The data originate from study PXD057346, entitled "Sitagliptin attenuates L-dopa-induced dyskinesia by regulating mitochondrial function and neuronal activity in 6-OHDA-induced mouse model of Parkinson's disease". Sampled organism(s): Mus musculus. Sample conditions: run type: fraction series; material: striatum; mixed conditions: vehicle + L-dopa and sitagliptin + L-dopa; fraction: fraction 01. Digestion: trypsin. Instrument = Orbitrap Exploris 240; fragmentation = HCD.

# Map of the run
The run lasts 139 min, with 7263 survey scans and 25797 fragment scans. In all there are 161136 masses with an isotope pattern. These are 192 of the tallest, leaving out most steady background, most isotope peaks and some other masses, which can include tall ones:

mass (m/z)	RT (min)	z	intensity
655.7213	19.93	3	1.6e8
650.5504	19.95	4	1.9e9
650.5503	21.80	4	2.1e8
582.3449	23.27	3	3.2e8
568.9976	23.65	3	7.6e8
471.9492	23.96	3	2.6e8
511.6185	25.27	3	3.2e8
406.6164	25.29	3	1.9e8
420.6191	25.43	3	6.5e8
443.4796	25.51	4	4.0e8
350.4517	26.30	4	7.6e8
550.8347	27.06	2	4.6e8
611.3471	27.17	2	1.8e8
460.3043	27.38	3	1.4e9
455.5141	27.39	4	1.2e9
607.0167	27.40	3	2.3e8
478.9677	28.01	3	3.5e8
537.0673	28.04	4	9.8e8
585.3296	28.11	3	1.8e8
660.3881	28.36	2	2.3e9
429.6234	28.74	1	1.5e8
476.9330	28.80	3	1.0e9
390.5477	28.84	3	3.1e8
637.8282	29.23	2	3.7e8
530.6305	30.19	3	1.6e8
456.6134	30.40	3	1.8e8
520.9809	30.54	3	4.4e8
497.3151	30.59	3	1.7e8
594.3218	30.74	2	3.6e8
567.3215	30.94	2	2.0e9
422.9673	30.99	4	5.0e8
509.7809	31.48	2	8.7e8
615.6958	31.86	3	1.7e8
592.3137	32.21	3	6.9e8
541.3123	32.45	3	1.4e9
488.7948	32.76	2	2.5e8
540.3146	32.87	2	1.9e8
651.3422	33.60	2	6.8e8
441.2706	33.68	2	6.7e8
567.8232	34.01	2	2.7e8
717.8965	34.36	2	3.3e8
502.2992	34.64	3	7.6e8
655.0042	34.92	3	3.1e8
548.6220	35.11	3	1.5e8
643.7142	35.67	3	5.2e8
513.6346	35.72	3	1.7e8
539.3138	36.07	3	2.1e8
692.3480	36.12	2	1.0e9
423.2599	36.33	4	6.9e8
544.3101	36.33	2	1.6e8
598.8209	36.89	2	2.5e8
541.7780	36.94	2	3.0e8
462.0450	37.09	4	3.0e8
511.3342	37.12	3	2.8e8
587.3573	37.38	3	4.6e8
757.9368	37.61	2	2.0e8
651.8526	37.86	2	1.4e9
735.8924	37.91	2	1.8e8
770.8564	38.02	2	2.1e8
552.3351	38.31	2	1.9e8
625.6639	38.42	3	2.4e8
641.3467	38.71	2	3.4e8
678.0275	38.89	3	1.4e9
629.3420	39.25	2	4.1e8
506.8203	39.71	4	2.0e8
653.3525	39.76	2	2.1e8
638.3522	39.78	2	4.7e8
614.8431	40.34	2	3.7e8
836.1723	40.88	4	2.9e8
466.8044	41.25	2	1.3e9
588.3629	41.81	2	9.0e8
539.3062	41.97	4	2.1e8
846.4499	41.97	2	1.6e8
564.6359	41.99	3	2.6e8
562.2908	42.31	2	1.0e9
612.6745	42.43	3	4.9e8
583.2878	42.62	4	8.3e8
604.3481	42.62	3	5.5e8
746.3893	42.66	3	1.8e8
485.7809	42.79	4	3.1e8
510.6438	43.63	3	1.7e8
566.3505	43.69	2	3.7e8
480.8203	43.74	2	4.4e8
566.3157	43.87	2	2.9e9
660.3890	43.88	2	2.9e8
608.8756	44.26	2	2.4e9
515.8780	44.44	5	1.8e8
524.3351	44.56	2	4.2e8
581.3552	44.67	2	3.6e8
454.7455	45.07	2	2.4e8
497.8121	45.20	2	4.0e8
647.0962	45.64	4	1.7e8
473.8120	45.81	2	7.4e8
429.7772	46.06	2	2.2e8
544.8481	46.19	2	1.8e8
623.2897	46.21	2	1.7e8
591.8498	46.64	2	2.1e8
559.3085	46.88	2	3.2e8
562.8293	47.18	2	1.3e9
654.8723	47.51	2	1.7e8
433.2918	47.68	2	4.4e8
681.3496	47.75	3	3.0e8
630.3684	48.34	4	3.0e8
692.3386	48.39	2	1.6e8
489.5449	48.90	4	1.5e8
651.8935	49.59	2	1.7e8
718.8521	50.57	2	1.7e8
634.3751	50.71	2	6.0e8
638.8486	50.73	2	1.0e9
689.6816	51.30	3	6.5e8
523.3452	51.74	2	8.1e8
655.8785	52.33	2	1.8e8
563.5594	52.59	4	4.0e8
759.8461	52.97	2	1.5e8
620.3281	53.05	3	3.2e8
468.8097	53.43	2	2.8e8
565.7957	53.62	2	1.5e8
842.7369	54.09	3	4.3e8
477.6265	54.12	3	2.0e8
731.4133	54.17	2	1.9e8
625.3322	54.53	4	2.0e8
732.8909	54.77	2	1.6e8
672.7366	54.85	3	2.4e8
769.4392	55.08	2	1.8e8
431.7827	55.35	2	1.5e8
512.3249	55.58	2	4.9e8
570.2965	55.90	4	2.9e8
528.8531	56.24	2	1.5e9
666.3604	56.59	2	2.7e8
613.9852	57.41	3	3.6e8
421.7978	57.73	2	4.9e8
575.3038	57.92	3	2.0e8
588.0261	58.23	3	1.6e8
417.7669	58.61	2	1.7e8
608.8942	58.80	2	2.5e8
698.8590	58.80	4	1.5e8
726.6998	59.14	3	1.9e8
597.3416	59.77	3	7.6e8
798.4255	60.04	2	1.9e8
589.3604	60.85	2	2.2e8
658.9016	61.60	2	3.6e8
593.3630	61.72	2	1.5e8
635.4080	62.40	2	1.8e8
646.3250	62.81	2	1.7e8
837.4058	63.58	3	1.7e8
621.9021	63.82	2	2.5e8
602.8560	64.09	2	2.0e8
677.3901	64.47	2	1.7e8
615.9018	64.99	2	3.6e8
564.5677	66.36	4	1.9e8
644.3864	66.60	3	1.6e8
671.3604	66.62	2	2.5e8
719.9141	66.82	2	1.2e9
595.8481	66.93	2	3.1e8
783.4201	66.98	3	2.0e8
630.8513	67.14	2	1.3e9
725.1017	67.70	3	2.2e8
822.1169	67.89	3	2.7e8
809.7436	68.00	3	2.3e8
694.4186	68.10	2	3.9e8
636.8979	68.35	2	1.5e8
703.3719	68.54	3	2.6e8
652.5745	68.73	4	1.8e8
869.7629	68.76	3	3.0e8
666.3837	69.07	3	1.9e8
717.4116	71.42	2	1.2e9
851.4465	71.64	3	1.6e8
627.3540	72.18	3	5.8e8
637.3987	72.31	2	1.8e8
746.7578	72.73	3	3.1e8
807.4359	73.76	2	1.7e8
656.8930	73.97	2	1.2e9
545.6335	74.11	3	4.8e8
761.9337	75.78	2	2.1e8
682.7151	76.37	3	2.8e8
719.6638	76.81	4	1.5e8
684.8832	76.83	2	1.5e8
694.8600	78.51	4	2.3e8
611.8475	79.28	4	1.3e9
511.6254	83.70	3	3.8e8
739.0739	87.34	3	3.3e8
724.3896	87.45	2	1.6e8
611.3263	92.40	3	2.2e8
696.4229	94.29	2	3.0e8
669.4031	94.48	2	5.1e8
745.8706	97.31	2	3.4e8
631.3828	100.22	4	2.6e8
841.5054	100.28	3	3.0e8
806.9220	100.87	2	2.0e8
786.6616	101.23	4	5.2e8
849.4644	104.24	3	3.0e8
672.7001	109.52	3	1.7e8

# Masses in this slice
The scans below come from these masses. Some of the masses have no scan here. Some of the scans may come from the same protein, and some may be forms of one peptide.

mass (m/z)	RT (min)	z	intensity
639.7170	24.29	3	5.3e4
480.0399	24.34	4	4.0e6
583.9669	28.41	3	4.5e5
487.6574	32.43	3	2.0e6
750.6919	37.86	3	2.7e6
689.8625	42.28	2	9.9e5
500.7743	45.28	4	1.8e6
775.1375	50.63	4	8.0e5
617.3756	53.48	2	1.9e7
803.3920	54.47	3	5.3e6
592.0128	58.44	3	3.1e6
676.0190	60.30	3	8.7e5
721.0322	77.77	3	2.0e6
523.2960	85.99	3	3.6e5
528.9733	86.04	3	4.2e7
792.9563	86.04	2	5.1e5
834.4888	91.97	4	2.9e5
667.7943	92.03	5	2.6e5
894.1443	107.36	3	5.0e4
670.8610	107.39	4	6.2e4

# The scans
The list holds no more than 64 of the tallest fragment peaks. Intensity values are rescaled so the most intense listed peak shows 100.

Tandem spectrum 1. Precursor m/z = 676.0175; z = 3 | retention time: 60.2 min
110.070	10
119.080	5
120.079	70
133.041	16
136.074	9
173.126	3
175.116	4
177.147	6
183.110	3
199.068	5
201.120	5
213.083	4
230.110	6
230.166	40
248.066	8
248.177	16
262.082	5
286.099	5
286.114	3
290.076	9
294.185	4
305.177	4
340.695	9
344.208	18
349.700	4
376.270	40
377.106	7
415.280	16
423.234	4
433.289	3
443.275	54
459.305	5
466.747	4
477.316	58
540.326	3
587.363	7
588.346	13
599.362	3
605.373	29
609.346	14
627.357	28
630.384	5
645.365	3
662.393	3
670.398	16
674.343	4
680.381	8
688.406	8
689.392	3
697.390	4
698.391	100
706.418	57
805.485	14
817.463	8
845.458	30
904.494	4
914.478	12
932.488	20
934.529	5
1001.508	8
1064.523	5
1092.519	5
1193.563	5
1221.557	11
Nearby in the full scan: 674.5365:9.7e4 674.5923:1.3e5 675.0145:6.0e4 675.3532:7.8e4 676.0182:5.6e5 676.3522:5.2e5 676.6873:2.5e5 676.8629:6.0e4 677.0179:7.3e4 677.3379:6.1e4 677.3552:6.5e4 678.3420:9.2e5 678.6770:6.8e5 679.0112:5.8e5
Best candidate: [TMT6plex]-NVPSAFSC[Carbamidomethyl]EVTQTK[TMT6plex]
Confidence in the match: near certain
Protein: Folliculin-interacting protein 1 (Fnip1, Q68FD7)
Fragment ions: 120.079 immonium F, 133.041 immonium C(cam), 173.126 int. VT-CO, 183.110 int. VT-H2O, 201.120 int. VT, 230.110 int. TQ, 230.166 whole tag, 248.066 int. SC[Carbamidomethyl], 262.082 int. C[Carbamidomethyl]E-CO, 290.076 int. C[Carbamidomethyl]E, 294.185 y3-H2O^2, 344.208 b1, 376.270 y1, 377.106 int. SC[Carbamidomethyl]E, 415.280 a2, 443.275 b2, 459.305 y2-H2O, 477.316 y2, 540.326 b3, 587.363 y3-H2O, 588.346 y3-NH3, 599.362 a4, 605.373 y3, 609.346 b4-H2O, 627.357 b4, 670.398 a5, 680.381 b5-H2O, 688.406 y4-H2O, 689.392 y4-NH3, 698.391 b5, 706.418 y4, 805.485 y5, 817.463 a6, 845.458 b6, 904.494 a7, 914.478 b7-H2O, 932.488 b7, 934.529 y6, 1064.523 a8, 1092.519 b8, 1193.563 a9, 1221.557 b9

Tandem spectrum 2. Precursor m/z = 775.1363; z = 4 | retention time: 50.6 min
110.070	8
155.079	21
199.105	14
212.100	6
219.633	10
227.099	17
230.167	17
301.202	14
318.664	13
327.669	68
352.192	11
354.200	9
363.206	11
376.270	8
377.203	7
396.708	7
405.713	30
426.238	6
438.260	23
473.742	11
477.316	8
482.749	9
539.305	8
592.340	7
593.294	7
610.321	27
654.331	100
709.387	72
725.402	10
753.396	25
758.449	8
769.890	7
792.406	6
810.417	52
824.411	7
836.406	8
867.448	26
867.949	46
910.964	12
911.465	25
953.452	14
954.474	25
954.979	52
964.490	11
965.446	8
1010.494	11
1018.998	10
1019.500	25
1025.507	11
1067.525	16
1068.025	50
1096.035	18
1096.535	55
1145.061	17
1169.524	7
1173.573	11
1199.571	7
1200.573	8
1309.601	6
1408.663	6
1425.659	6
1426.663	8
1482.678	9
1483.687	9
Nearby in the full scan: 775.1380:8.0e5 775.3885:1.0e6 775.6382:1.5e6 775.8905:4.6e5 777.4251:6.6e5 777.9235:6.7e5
Best candidate: [TMT6plex]-AHTDVGPGPESSPVLVRTDEDVPSGPPR
Confidence in the match: near certain
Protein: Receptor-type tyrosine-protein phosphatase F (Ptprf, A2A8L5)
Fragment ions: 110.070 immonium H, 155.079 int. GP, 199.105 int. PE-CO, 212.100 int. GPG, 219.633 b2^2, 227.099 int. PE, 230.167 whole tag, 301.202 b1, 318.664 b4-H2O^2, 327.669 b4^2, 352.192 y3-NH3, 377.203 b5^2, 396.708 b6-H2O^2, 405.713 b6^2, 426.238 y4, 438.260 b2, 473.742 b8-H2O^2, 482.749 b8^2, 539.305 b3, 593.294 y6-NH3, 610.321 y6, 654.331 b4, 709.387 y7, 725.402 a5, 753.396 b5, 792.406 b6-H2O, 810.417 b6, 824.411 y8, 867.448 y16^2, 867.949 y16^2 isotope, 910.964 y17^2, 911.465 y17^2 isotope, 953.452 y9, 954.474 y18^2, 954.979 y18^2 isotope, 964.490 b8, 1010.494 y19-NH3^2, 1018.998 y19^2, 1019.500 y19^2 isotope, 1067.525 y20^2, 1096.035 y21^2, 1169.524 y11

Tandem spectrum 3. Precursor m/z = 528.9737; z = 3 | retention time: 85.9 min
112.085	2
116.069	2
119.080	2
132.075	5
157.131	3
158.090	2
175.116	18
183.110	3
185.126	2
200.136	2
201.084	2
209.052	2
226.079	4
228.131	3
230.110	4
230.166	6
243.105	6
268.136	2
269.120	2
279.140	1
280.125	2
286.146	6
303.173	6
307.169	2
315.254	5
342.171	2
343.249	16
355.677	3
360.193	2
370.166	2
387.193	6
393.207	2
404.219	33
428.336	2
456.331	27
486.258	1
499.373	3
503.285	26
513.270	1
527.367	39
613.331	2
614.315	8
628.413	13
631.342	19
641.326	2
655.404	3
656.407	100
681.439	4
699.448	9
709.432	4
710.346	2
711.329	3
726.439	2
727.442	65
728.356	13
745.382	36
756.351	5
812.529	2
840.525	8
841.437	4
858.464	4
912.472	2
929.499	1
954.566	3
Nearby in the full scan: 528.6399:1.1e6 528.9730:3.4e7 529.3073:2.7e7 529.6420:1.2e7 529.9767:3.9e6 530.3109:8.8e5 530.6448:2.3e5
Best candidate: [TMT6plex]-LLAEALNQVTQR
Confidence in the match: near certain
Protein: Protein kinase C delta type (Prkcd, P28867)
Fragment ions: 112.085 immonium R-NH3, 157.131 int. LA-CO, 158.090 y1-NH3, 175.116 y1, 185.126 int. LA, 200.136 int. LN-CO, 201.084 int. AE, 228.131 int. LN, 230.110 int. TQ, 230.166 whole tag, 243.105 int. NQ, 286.146 y2-NH3, 303.173 y2, 307.169 y5-H2O^2, 315.254 a1, 342.171 int. NQV, 343.249 b1, 387.193 y3-NH3, 404.219 y3, 428.336 a2, 456.331 b2, 486.258 y4-NH3, 499.373 a3, 503.285 y4, 527.367 b3, 613.331 y5-H2O, 614.315 y5-NH3, 628.413 a4, 631.342 y5, 656.407 b4, 699.448 a5, 709.432 b5-H2O, 727.442 b5, 728.356 y6-NH3, 745.382 y6, 812.529 a6, 840.525 b6, 841.437 y7-NH3, 858.464 y7, 912.472 y8-NH3, 929.499 y8, 954.566 b7

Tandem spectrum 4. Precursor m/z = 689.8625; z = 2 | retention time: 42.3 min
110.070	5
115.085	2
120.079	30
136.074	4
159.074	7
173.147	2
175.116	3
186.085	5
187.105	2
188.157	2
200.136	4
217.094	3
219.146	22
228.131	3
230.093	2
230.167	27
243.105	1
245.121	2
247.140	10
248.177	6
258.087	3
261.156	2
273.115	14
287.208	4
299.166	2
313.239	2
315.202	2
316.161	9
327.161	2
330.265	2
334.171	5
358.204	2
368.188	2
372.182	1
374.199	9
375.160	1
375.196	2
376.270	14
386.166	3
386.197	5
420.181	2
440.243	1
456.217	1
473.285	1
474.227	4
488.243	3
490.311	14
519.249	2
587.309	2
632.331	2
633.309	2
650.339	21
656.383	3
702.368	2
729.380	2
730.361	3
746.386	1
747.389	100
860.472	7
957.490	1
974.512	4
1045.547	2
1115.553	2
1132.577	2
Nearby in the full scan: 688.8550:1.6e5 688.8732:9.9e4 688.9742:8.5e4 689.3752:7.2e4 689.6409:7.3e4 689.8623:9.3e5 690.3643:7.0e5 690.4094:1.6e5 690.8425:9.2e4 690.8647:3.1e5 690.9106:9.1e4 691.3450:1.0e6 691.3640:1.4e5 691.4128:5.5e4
Best candidate: FVSANLPC[Carbamidomethyl]NK[TMT6plex]
Confidence in the match: near certain
Protein: Receptor-type tyrosine-protein phosphatase F (Ptprf, A2A8L5)
Fragment ions: 120.079 immonium F, 159.074 int. SA, 186.085 int. AN, 187.105 int. VS, 200.136 int. NL-CO, 219.146 a2, 228.131 int. NL, 230.093 int. PC[Carbamidomethyl]-CO, 230.167 whole tag, 247.140 b2, 258.087 int. PC[Carbamidomethyl], 273.115 int. SAN, 299.166 int. ANL, 316.161 b3-H2O, 334.171 b3, 372.182 int. VSAN, 376.270 y1, 386.197 int. SANL, 473.285 y2-NH3, 490.311 y2, 519.249 b5, 632.331 b6, 633.309 y3-NH3, 650.339 y3, 729.380 b7, 730.361 y4-NH3, 747.389 y4, 860.472 y5, 957.490 y6-NH3, 974.512 y6, 1045.547 y7, 1115.553 y8-NH3, 1132.577 y8

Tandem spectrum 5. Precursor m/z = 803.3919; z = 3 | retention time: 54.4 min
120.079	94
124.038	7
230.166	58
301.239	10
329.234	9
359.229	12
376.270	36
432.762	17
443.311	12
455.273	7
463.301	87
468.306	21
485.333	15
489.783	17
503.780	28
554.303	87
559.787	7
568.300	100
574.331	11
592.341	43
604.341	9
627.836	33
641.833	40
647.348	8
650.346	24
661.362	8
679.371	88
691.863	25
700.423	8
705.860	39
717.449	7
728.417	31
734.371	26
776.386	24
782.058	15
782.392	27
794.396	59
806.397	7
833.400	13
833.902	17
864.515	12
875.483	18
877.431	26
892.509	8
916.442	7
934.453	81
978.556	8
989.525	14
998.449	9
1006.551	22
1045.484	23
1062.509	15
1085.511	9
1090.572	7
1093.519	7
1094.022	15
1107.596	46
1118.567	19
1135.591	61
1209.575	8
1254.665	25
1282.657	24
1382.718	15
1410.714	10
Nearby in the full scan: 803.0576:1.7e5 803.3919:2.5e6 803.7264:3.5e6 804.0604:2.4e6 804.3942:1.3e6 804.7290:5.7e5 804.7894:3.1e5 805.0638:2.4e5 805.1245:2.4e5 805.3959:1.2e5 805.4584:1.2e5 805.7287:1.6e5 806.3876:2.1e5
Best candidate: [TMT6plex]-VRPYFNEFQGM[Oxidation]DSESK[TMT6plex]
Confidence in the match: near certain
Protein: Roundabout homolog 2 (Robo2, Q7TPD3)
Fragment ions: 120.079 immonium F, 230.166 whole tag, 301.239 a1, 329.234 b1, 376.270 y1, 463.301 y2, 468.306 b2-NH3, 485.333 b2, 503.780 b6^2, 559.787 b7-NH3^2, 568.300 b7^2, 574.331 y3-H2O, 592.341 y3, 641.833 b8^2, 661.362 y4-H2O, 679.371 y4, 705.860 b9^2, 728.417 b4-NH3, 734.371 b10^2, 776.386 y5-H2O, 782.058 p-CH4SO^3, 782.392 p-CH4SO^3 isotope, 794.396 y5, 864.515 a5, 875.483 b5-NH3, 877.431 y6-CH4SO, 892.509 b5, 934.453 y7-CH4SO, 978.556 a6, 989.525 b6-NH3, 998.449 y7, 1006.551 b6, 1062.509 y8-CH4SO, 1107.596 a7, 1118.567 b7-NH3, 1135.591 b7, 1209.575 y9-CH4SO, 1254.665 a8, 1282.657 b8, 1382.718 a9, 1410.714 b9

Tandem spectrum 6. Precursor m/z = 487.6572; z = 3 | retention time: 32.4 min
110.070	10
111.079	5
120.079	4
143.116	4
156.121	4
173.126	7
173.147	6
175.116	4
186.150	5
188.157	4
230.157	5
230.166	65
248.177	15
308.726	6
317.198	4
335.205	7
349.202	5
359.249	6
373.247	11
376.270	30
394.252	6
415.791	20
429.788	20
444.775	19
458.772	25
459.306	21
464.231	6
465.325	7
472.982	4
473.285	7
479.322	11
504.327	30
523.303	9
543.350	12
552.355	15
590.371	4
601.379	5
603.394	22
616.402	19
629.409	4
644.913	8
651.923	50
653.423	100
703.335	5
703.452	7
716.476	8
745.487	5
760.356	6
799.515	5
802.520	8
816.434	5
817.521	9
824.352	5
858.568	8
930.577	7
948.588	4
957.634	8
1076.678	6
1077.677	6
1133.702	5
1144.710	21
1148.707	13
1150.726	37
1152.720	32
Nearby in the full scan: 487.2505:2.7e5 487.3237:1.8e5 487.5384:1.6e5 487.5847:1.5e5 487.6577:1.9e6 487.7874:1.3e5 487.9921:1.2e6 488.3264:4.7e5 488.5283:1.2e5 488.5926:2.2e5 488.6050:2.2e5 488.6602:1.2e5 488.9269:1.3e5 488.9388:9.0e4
Best candidate: [TMT6plex]-GK[TMT6plex]TLVQK[TMT6plex]
Confidence in the match: near certain
Protein: Protein kinase C delta type (Prkcd, P28867)
Fragment ions: 230.166 whole tag, 373.247 b3^2, 376.270 y1, 429.788 b4^2, 479.322 b5^2, 504.327 y2, 543.350 b6^2, 603.394 y3, 716.476 y4, 745.487 b3, 799.515 y5-H2O, 817.521 y5, 858.568 b4, 957.634 b5

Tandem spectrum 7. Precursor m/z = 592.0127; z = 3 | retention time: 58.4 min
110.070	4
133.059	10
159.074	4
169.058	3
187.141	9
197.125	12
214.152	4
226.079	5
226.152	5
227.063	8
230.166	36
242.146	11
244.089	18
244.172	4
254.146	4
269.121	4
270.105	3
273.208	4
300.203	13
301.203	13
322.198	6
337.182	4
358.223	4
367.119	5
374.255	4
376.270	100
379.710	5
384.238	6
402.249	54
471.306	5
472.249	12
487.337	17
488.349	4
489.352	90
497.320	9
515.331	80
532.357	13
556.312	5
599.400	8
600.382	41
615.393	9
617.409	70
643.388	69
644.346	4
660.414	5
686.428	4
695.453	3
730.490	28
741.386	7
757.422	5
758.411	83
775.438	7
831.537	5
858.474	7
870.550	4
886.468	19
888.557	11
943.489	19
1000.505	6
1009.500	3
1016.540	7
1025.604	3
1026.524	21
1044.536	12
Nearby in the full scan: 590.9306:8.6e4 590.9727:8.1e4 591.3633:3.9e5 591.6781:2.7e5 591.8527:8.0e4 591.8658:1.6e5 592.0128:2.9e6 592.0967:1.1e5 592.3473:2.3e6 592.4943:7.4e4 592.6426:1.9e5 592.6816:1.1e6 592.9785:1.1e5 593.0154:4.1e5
Best candidate: [TMT6plex]-ATIQDQGTLQIK[TMT6plex]
Confidence in the match: near certain
Protein: Roundabout homolog 2 (Robo2, Q7TPD3)
Fragment ions: 159.074 int. GT, 214.152 int. IQ-CO, 230.166 whole tag, 242.146 int. IQ, 244.089 int. QD, 273.208 a1, 301.203 b1, 374.255 a2, 376.270 y1, 384.238 b2-H2O, 402.249 b2, 487.337 a3, 489.352 y2, 497.320 b3-H2O, 515.331 b3, 599.400 y3-H2O, 600.382 y3-NH3, 615.393 a4, 617.409 y3, 643.388 b4, 730.490 y4, 741.386 b5-NH3, 758.411 b5, 831.537 y5, 858.474 a6, 870.550 y6-H2O, 886.468 b6, 888.557 y6, 943.489 b7, 1016.540 a8, 1026.524 b8-H2O, 1044.536 b8

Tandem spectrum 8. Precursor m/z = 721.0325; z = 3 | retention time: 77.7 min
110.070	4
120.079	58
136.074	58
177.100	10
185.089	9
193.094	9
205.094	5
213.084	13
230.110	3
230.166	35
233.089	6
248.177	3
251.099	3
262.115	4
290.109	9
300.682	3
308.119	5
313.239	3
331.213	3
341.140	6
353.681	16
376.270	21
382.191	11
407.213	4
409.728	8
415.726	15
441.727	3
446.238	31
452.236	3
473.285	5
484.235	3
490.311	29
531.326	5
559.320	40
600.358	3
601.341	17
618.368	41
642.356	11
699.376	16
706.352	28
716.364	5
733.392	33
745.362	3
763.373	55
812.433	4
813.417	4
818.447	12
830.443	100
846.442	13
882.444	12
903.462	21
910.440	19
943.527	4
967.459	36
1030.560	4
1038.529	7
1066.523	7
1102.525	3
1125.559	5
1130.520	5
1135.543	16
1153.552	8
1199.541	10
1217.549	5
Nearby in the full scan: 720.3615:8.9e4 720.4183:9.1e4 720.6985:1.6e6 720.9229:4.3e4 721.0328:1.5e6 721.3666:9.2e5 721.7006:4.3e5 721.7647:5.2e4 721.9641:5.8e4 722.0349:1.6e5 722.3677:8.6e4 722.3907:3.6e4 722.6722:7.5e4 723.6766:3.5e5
Best candidate: [TMT6plex]-TDLM[Oxidation]GFGYSLPDQNK[TMT6plex] with an M+1 precursor
Confidence in the match: near certain
Protein: Roundabout homolog 2 (Robo2, Q7TPD3)
Fragment ions: 120.079 immonium F, 136.074 immonium Y, 177.100 int. GF-CO, 185.089 int. PD-CO, 205.094 int. GF, 213.084 int. PD, 230.166 whole tag, 233.089 int. YS-H2O, 251.099 int. YS, 262.115 int. GFG, 290.109 int. GYS-H2O, 308.119 int. GYS, 331.213 b1, 341.140 int. PDQ, 376.270 y1, 407.213 y5-NH3^2, 415.726 y5^2, 446.238 b2, 473.285 y2-NH3, 490.311 y2, 531.326 a3, 559.320 b3, 600.358 y3-H2O, 601.341 y3-NH3, 618.368 y3, 642.356 b4-CH4SO, 699.376 b5-CH4SO, 706.352 b4, 716.364 y4-NH3, 733.392 y4, 745.362 b5-H2O, 763.373 b5, 812.433 y5-H2O, 813.417 y5-NH3, 830.443 y5, 846.442 b6-CH4SO, 882.444 a6, 903.462 b7-CH4SO, 910.440 b6, 943.527 y6, 967.459 b7, 1030.560 y7, 1066.523 b8-CH4SO, 1102.525 a8, 1130.520 b8, 1153.552 b9-CH4SO, 1199.541 b9-H2O, 1217.549 b9

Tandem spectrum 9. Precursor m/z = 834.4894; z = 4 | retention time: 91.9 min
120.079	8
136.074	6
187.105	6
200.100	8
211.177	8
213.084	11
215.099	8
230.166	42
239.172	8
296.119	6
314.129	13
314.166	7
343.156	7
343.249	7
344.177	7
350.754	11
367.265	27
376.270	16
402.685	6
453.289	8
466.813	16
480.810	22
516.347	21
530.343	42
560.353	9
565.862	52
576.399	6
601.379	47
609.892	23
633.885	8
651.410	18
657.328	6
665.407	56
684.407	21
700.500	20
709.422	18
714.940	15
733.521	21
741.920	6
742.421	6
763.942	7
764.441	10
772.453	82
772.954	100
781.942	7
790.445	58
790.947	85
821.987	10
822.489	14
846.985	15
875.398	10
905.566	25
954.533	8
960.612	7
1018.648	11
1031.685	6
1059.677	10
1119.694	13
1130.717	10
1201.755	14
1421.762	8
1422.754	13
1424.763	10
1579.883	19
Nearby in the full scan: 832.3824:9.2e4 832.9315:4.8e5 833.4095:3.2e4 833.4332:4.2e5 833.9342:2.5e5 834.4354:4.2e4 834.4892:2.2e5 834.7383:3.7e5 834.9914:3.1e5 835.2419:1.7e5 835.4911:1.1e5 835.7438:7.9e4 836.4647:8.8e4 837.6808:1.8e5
Best candidate: [TMT6plex]-LK[TMT6plex]PYVAAQVDVLPDTFTLGDK[TMT6plex]K[TMT6plex]
Confidence in the match: near certain
Protein: Receptor-type tyrosine-protein phosphatase F (Ptprf, A2A8L5)
Fragment ions: 120.079 immonium F, 136.074 immonium Y, 187.105 int. VD-CO, 200.100 int. AQ, 213.084 int. PD, 215.099 int. VD, 230.166 whole tag, 296.119 int. PDT-H2O, 314.129 int. PDT, 314.166 int. VDV, 343.156 int. QVD, 343.249 b1, 350.754 b2^2, 367.265 y2^2, 376.270 y1, 453.289 y4^2, 480.810 b4^2, 530.343 b5^2, 560.353 y6^2, 565.862 b6^2, 601.379 b7^2, 633.885 y7^2, 665.407 b8^2, 684.407 y8^2, 700.500 b2, 714.940 b9^2, 733.521 y2, 741.920 y9^2, 742.421 y9^2 isotope, 763.942 b10-NH3^2, 764.441 b10-NH3^2 isotope, 772.453 b10^2, 772.954 b10^2 isotope, 790.445 y10^2, 790.947 y10^2 isotope, 821.987 b11^2, 822.489 b11^2 isotope, 846.985 y11^2, 905.566 y4, 960.612 b4, 1018.648 y5, 1031.685 a5, 1059.677 b5, 1119.694 y6, 1130.717 b6, 1201.755 b7, 1579.883 y10

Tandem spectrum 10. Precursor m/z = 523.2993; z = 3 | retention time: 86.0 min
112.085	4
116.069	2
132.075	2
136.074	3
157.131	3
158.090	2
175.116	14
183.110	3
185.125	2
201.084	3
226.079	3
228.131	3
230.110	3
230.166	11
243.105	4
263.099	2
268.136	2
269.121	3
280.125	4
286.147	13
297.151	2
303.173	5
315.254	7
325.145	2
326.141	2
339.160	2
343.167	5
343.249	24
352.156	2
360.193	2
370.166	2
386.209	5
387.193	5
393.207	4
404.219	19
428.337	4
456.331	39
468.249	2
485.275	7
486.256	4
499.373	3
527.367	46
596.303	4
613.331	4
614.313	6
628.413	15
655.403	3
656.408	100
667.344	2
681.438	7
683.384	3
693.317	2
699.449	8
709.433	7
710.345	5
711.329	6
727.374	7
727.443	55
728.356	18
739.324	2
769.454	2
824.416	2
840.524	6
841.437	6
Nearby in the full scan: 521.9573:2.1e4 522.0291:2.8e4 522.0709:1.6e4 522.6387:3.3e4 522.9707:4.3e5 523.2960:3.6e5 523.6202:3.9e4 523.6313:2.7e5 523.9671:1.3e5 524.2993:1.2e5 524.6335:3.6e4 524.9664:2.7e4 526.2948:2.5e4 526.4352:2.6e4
Best candidate: [TMT6plex]-LLAEALNQVTQ[Ammonia-loss]R
Confidence in the match: toss-up
Alternatives: [TMT6plex]-LLAEALNQ[Ammonia-loss]VTQR [long shot]; [TMT6plex]-LLAEALN[Ammonia-loss]QVTQR [long shot]
Protein: Protein kinase C delta type (Prkcd, P28867), if the peptide is right
Fragment ions (first sequence): 112.085 immonium R-NH3, 157.131 int. LA-CO, 158.090 y1-NH3, 175.116 y1, 185.125 int. LA, 201.084 int. AE, 228.131 int. LN, 230.166 whole tag, 243.105 int. NQ, 268.136 y2-H2O, 269.121 y2-NH3, 286.147 y2, 315.254 a1, 343.249 b1, 370.166 y3-NH3, 387.193 y3, 428.337 a2, 456.331 b2, 468.249 y4-H2O, 486.256 y4, 499.373 a3, 527.367 b3, 596.303 y5-H2O, 614.313 y5, 628.413 a4, 656.408 b4, 699.449 a5, 709.433 b5-H2O, 710.345 y6-H2O, 711.329 y6-NH3, 727.443 b5, 728.356 y6, 824.416 y7-NH3, 840.524 b6, 841.437 y7

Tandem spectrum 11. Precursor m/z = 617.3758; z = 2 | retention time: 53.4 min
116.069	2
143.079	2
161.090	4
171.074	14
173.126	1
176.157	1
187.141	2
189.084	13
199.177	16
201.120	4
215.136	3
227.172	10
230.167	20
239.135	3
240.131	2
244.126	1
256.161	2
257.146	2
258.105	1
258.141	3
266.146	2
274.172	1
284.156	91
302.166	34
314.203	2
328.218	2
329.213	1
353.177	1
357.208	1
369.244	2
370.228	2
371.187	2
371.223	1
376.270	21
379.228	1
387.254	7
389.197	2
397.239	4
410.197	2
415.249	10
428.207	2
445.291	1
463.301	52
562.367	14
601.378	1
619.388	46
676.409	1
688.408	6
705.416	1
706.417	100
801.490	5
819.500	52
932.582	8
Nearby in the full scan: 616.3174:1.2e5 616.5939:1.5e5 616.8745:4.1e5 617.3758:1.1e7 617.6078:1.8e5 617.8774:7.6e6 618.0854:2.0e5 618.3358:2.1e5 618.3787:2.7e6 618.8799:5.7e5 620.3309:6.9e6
Best candidate: [TMT6plex]-GQTVGVSK[TMT6plex]
Confidence in the match: likely
Protein: a variant or close relative of Small ribosomal subunit protein uS13 (Rps18, P62270), if the peptide is right
Fragment ions: 230.167 whole tag, 240.131 int. TVG-H2O, 244.126 int. GVS, 256.161 int. VGV, 258.141 int. TVG, 357.208 int. TVGV, 376.270 y1, 445.291 y2-H2O, 463.301 y2, 562.367 y3, 601.378 y4-H2O, 619.388 y4, 801.490 y6-H2O, 819.500 y6

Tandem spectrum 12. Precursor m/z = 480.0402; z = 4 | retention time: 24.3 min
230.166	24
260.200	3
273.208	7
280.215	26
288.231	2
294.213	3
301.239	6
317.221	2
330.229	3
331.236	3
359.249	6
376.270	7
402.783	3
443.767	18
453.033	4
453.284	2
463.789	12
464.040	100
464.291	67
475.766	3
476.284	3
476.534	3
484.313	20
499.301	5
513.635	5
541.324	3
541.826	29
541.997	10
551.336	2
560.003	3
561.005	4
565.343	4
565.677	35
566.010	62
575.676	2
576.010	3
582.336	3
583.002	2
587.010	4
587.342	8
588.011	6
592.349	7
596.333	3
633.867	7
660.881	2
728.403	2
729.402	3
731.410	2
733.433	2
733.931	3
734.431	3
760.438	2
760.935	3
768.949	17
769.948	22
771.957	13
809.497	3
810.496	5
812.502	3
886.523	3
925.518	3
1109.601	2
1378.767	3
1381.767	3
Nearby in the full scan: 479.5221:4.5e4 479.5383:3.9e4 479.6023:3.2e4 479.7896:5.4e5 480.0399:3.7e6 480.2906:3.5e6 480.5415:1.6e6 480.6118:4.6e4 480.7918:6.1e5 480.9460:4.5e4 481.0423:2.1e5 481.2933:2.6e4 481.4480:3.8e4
Best candidate: [TMT6plex]-K[TMT6plex]M[Oxidation]TDYAK[TMT6plex]K[TMT6plex]
Confidence in the match: very likely
Protein: 26S proteasome non-ATPase regulatory subunit 8 (Psmd8, Q9CX56)
Fragment ions: 230.166 whole tag, 294.213 b1^2, 376.270 y1, 402.783 y3^2, 464.040 p-CH4SO^4, 464.291 p-CH4SO^4 isotope, 475.766 b4^2, 484.313 y4^2, 541.826 y5^2, 592.349 y6^2, 886.523 b4-CH4SO

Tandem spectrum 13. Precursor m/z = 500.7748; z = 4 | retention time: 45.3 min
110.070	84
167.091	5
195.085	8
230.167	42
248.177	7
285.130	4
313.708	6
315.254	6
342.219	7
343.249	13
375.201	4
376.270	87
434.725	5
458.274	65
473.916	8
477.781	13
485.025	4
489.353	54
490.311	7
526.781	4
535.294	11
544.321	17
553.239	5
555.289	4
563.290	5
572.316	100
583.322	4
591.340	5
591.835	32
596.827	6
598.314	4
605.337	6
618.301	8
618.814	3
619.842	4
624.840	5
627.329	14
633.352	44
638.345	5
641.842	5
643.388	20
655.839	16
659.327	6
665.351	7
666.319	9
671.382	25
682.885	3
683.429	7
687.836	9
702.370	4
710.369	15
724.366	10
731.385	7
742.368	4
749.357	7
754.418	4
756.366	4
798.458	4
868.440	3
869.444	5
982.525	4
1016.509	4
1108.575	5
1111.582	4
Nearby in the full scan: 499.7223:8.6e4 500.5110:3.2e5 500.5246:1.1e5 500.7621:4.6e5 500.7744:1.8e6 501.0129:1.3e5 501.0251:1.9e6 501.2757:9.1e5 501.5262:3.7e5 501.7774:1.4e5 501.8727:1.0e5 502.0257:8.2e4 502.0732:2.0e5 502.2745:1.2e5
Best candidate: [TMT6plex]-LDNVM[Oxidation]LDRDGHIK[TMT6plex]
Confidence in the match: near certain
Protein: Protein kinase C delta type (Prkcd, P28867)
Fragment ions: 110.070 immonium H, 167.091 int. GH-CO, 195.085 int. GH, 230.167 whole tag, 313.708 y3^2, 315.254 a1, 342.219 y4^2, 343.249 b1, 376.270 y1, 458.274 b2, 477.781 y6^2, 489.353 y2, 526.781 y7-NH3^2, 535.294 y7^2, 544.321 a3, 555.289 b3-NH3, 572.316 b3, 583.322 y8-NH3^2, 591.835 y8^2, 633.352 y9-CH4SO^2, 643.388 a4, 659.327 b9^2, 665.351 y9^2, 671.382 b4, 683.429 y4, 687.836 b10^2, 754.418 b5-CH4SO, 756.366 b11^2, 798.458 y5, 982.525 b7-CH4SO

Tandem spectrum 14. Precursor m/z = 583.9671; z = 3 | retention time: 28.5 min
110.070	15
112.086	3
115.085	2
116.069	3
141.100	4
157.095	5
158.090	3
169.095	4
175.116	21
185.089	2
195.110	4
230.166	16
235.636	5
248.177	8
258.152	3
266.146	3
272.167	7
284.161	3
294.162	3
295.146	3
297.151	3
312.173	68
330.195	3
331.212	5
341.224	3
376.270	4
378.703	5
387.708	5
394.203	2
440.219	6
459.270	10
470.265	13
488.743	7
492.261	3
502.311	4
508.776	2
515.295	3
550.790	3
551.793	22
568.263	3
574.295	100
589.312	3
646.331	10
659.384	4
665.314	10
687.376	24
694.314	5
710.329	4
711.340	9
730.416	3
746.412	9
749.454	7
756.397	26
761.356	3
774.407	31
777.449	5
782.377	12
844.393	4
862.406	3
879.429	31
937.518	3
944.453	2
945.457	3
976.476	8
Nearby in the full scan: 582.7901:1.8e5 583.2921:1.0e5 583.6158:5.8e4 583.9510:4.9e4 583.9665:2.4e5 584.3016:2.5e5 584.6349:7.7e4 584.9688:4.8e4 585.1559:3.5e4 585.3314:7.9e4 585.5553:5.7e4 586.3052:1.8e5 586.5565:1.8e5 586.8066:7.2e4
Best candidate: [TMT6plex]-TQDISPPAQGVDHR
Confidence in the match: near certain
Protein: Roundabout homolog 2 (Robo2, Q7TPD3)
Fragment ions: 110.070 immonium H, 112.086 immonium R-NH3, 141.100 int. PA-CO, 157.095 int. GV, 158.090 y1-NH3, 169.095 int. PA, 175.116 y1, 185.089 int. SP, 195.110 int. PP, 230.166 whole tag, 266.146 int. PPA, 294.162 y2-H2O, 295.146 y2-NH3, 297.151 int. PAQ, 312.173 y2, 331.212 b1, 394.203 int. PPAQ, 440.219 y8^2, 459.270 b2, 488.743 y9^2, 568.263 int. PAQGVD, 574.295 b3, 659.384 a4, 687.376 b4, 694.314 y6-NH3, 711.340 y6, 746.412 a5, 756.397 b5-H2O, 774.407 b5, 782.377 y7, 862.406 y8-NH3, 879.429 y8, 976.476 y9

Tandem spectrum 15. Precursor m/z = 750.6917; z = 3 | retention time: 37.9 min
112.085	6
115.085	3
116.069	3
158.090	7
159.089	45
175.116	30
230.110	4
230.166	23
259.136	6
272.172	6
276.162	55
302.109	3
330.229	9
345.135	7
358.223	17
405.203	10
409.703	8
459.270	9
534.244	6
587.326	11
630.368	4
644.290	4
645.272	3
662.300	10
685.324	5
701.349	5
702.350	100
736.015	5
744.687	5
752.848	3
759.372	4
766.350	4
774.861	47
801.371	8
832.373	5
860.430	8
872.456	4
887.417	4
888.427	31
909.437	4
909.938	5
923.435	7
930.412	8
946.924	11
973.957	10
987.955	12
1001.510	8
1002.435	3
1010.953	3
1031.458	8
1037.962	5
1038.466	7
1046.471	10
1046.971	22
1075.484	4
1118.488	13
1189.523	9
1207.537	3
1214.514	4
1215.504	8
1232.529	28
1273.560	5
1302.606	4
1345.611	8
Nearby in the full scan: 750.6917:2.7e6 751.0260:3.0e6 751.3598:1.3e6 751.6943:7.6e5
Best candidate: [TMT6plex]-QTQDWINSTERQEETR
Confidence in the match: near certain
Protein: Roundabout homolog 2 (Robo2, Q7TPD3)
Fragment ions: 112.085 immonium R-NH3, 158.090 y1-NH3, 159.089 immonium W, 175.116 y1, 230.110 int. TQ, 230.166 whole tag, 259.136 y2-NH3, 276.162 y2, 302.109 int. DW, 330.229 a1, 345.135 int. TQD, 358.223 b1, 405.203 y3, 409.703 y6^2, 459.270 b2, 534.244 y4, 587.326 b3, 644.290 y5-H2O, 645.272 y5-NH3, 662.300 y5, 685.324 b4-NH3, 702.350 b4, 744.687 p-H2O^3, 766.350 y12-NH3^2, 774.861 y12^2, 801.371 y6-NH3, 832.373 y13^2, 860.430 a5, 888.427 b5, 923.435 b13^2, 930.412 y7-NH3, 946.924 y15^2, 987.955 b14^2, 1001.510 b6, 1031.458 y8-NH3, 1118.488 y9-NH3, 1232.529 y10-NH3, 1345.611 y11-NH3

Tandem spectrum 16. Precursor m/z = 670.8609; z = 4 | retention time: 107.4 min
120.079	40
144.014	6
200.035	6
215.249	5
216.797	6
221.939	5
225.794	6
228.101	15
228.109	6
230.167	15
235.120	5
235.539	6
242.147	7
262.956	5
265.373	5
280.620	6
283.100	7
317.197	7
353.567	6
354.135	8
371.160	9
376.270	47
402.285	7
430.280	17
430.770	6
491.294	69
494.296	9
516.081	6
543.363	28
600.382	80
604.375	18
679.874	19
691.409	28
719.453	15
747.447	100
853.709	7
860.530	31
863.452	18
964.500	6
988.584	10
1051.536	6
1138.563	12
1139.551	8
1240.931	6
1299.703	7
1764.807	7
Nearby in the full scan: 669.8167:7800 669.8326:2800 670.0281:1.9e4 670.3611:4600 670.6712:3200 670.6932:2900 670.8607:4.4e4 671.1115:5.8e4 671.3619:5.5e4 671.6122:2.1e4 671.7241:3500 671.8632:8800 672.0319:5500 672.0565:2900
Best candidate: [TMT6plex]-SIIGFLQAGNQALSSTGDSLDK[TMT6plex]
Confidence in the match: near certain
Protein: DNA polymerase kappa (Polk, Q9QUG2)
Fragment ions: 120.079 immonium F, 230.167 whole tag, 242.147 int. LQ, 317.197 b1, 371.160 int. QAGN, 376.270 y1, 402.285 a2, 430.280 b2, 491.294 y2, 543.363 b3, 600.382 b4, 604.375 y3, 691.409 y4, 719.453 a5, 747.447 b5, 860.530 b6, 863.452 y6, 964.500 y7, 988.584 b7, 1051.536 y8, 1138.563 y9

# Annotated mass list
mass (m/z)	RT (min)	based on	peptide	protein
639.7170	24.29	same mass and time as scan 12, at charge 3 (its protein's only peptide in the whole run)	[TMT6plex]-K[TMT6plex]M[Oxidation]TDYAK[TMT6plex]K[TMT6plex]	Psmd8 (rests on one peptide)
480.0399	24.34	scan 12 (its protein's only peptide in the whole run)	[TMT6plex]-K[TMT6plex]M[Oxidation]TDYAK[TMT6plex]K[TMT6plex]	Psmd8 (rests on one peptide)
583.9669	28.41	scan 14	[TMT6plex]-TQDISPPAQGVDHR	Robo2
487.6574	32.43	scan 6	[TMT6plex]-GK[TMT6plex]TLVQK[TMT6plex]	Prkcd
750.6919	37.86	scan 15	[TMT6plex]-QTQDWINSTERQEETR	Robo2
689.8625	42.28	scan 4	FVSANLPC[Carbamidomethyl]NK[TMT6plex]	Ptprf
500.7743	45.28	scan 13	[TMT6plex]-LDNVM[Oxidation]LDRDGHIK[TMT6plex]	Prkcd
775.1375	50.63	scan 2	[TMT6plex]-AHTDVGPGPESSPVLVRTDEDVPSGPPR	Ptprf
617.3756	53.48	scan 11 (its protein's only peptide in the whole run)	[TMT6plex]-GQTVGVSK[TMT6plex] (uncertain)	a variant or close relative of Rps18, if the peptide is right (rests on one peptide)
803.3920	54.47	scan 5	[TMT6plex]-VRPYFNEFQGM[Oxidation]DSESK[TMT6plex]	Robo2
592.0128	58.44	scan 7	[TMT6plex]-ATIQDQGTLQIK[TMT6plex]	Robo2
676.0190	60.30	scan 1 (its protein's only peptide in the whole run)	[TMT6plex]-NVPSAFSC[Carbamidomethyl]EVTQTK[TMT6plex]	Fnip1 (rests on one peptide)
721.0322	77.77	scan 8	[TMT6plex]-TDLM[Oxidation]GFGYSLPDQNK[TMT6plex] with an M+1 precursor	Robo2
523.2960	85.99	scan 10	[TMT6plex]-LLAEALNQVTQ[Ammonia-loss]R (only a guess)	Prkcd, if the peptide is right
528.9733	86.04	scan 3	[TMT6plex]-LLAEALNQVTQR	Prkcd
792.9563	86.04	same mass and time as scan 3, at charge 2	[TMT6plex]-LLAEALNQVTQR	Prkcd
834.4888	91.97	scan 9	[TMT6plex]-LK[TMT6plex]PYVAAQVDVLPDTFTLGDK[TMT6plex]K[TMT6plex]	Ptprf
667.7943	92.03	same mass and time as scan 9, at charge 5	[TMT6plex]-LK[TMT6plex]PYVAAQVDVLPDTFTLGDK[TMT6plex]K[TMT6plex]	Ptprf
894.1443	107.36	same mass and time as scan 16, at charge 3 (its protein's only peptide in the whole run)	[TMT6plex]-SIIGFLQAGNQALSSTGDSLDK[TMT6plex]	Polk (rests on one peptide)
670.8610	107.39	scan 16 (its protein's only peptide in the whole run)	[TMT6plex]-SIIGFLQAGNQALSSTGDSLDK[TMT6plex]	Polk (rests on one peptide)

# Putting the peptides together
- Scans 2, 4 and 9: 3 peptides of Receptor-type tyrosine-protein phosphatase F (Ptprf, A2A8L5). These scans cover residues 686-713, 1174-1195 and 1647-1656 of its 1898 residues.
- Scans 3, 6 and 13: 3 peptides of Protein kinase C delta type (Prkcd, P28867). These scans cover residues 41-47, 286-297 and 474-486 of its 674 residues. Scan 10 may belong here too.
- Scans 5, 7, 8, 14 and 15: 5 peptides of Roundabout homolog 2 (Robo2, Q7TPD3). These scans cover residues 469-480, 619-632, 716-731, 1032-1046 and 1380-1395 of its 1470 residues.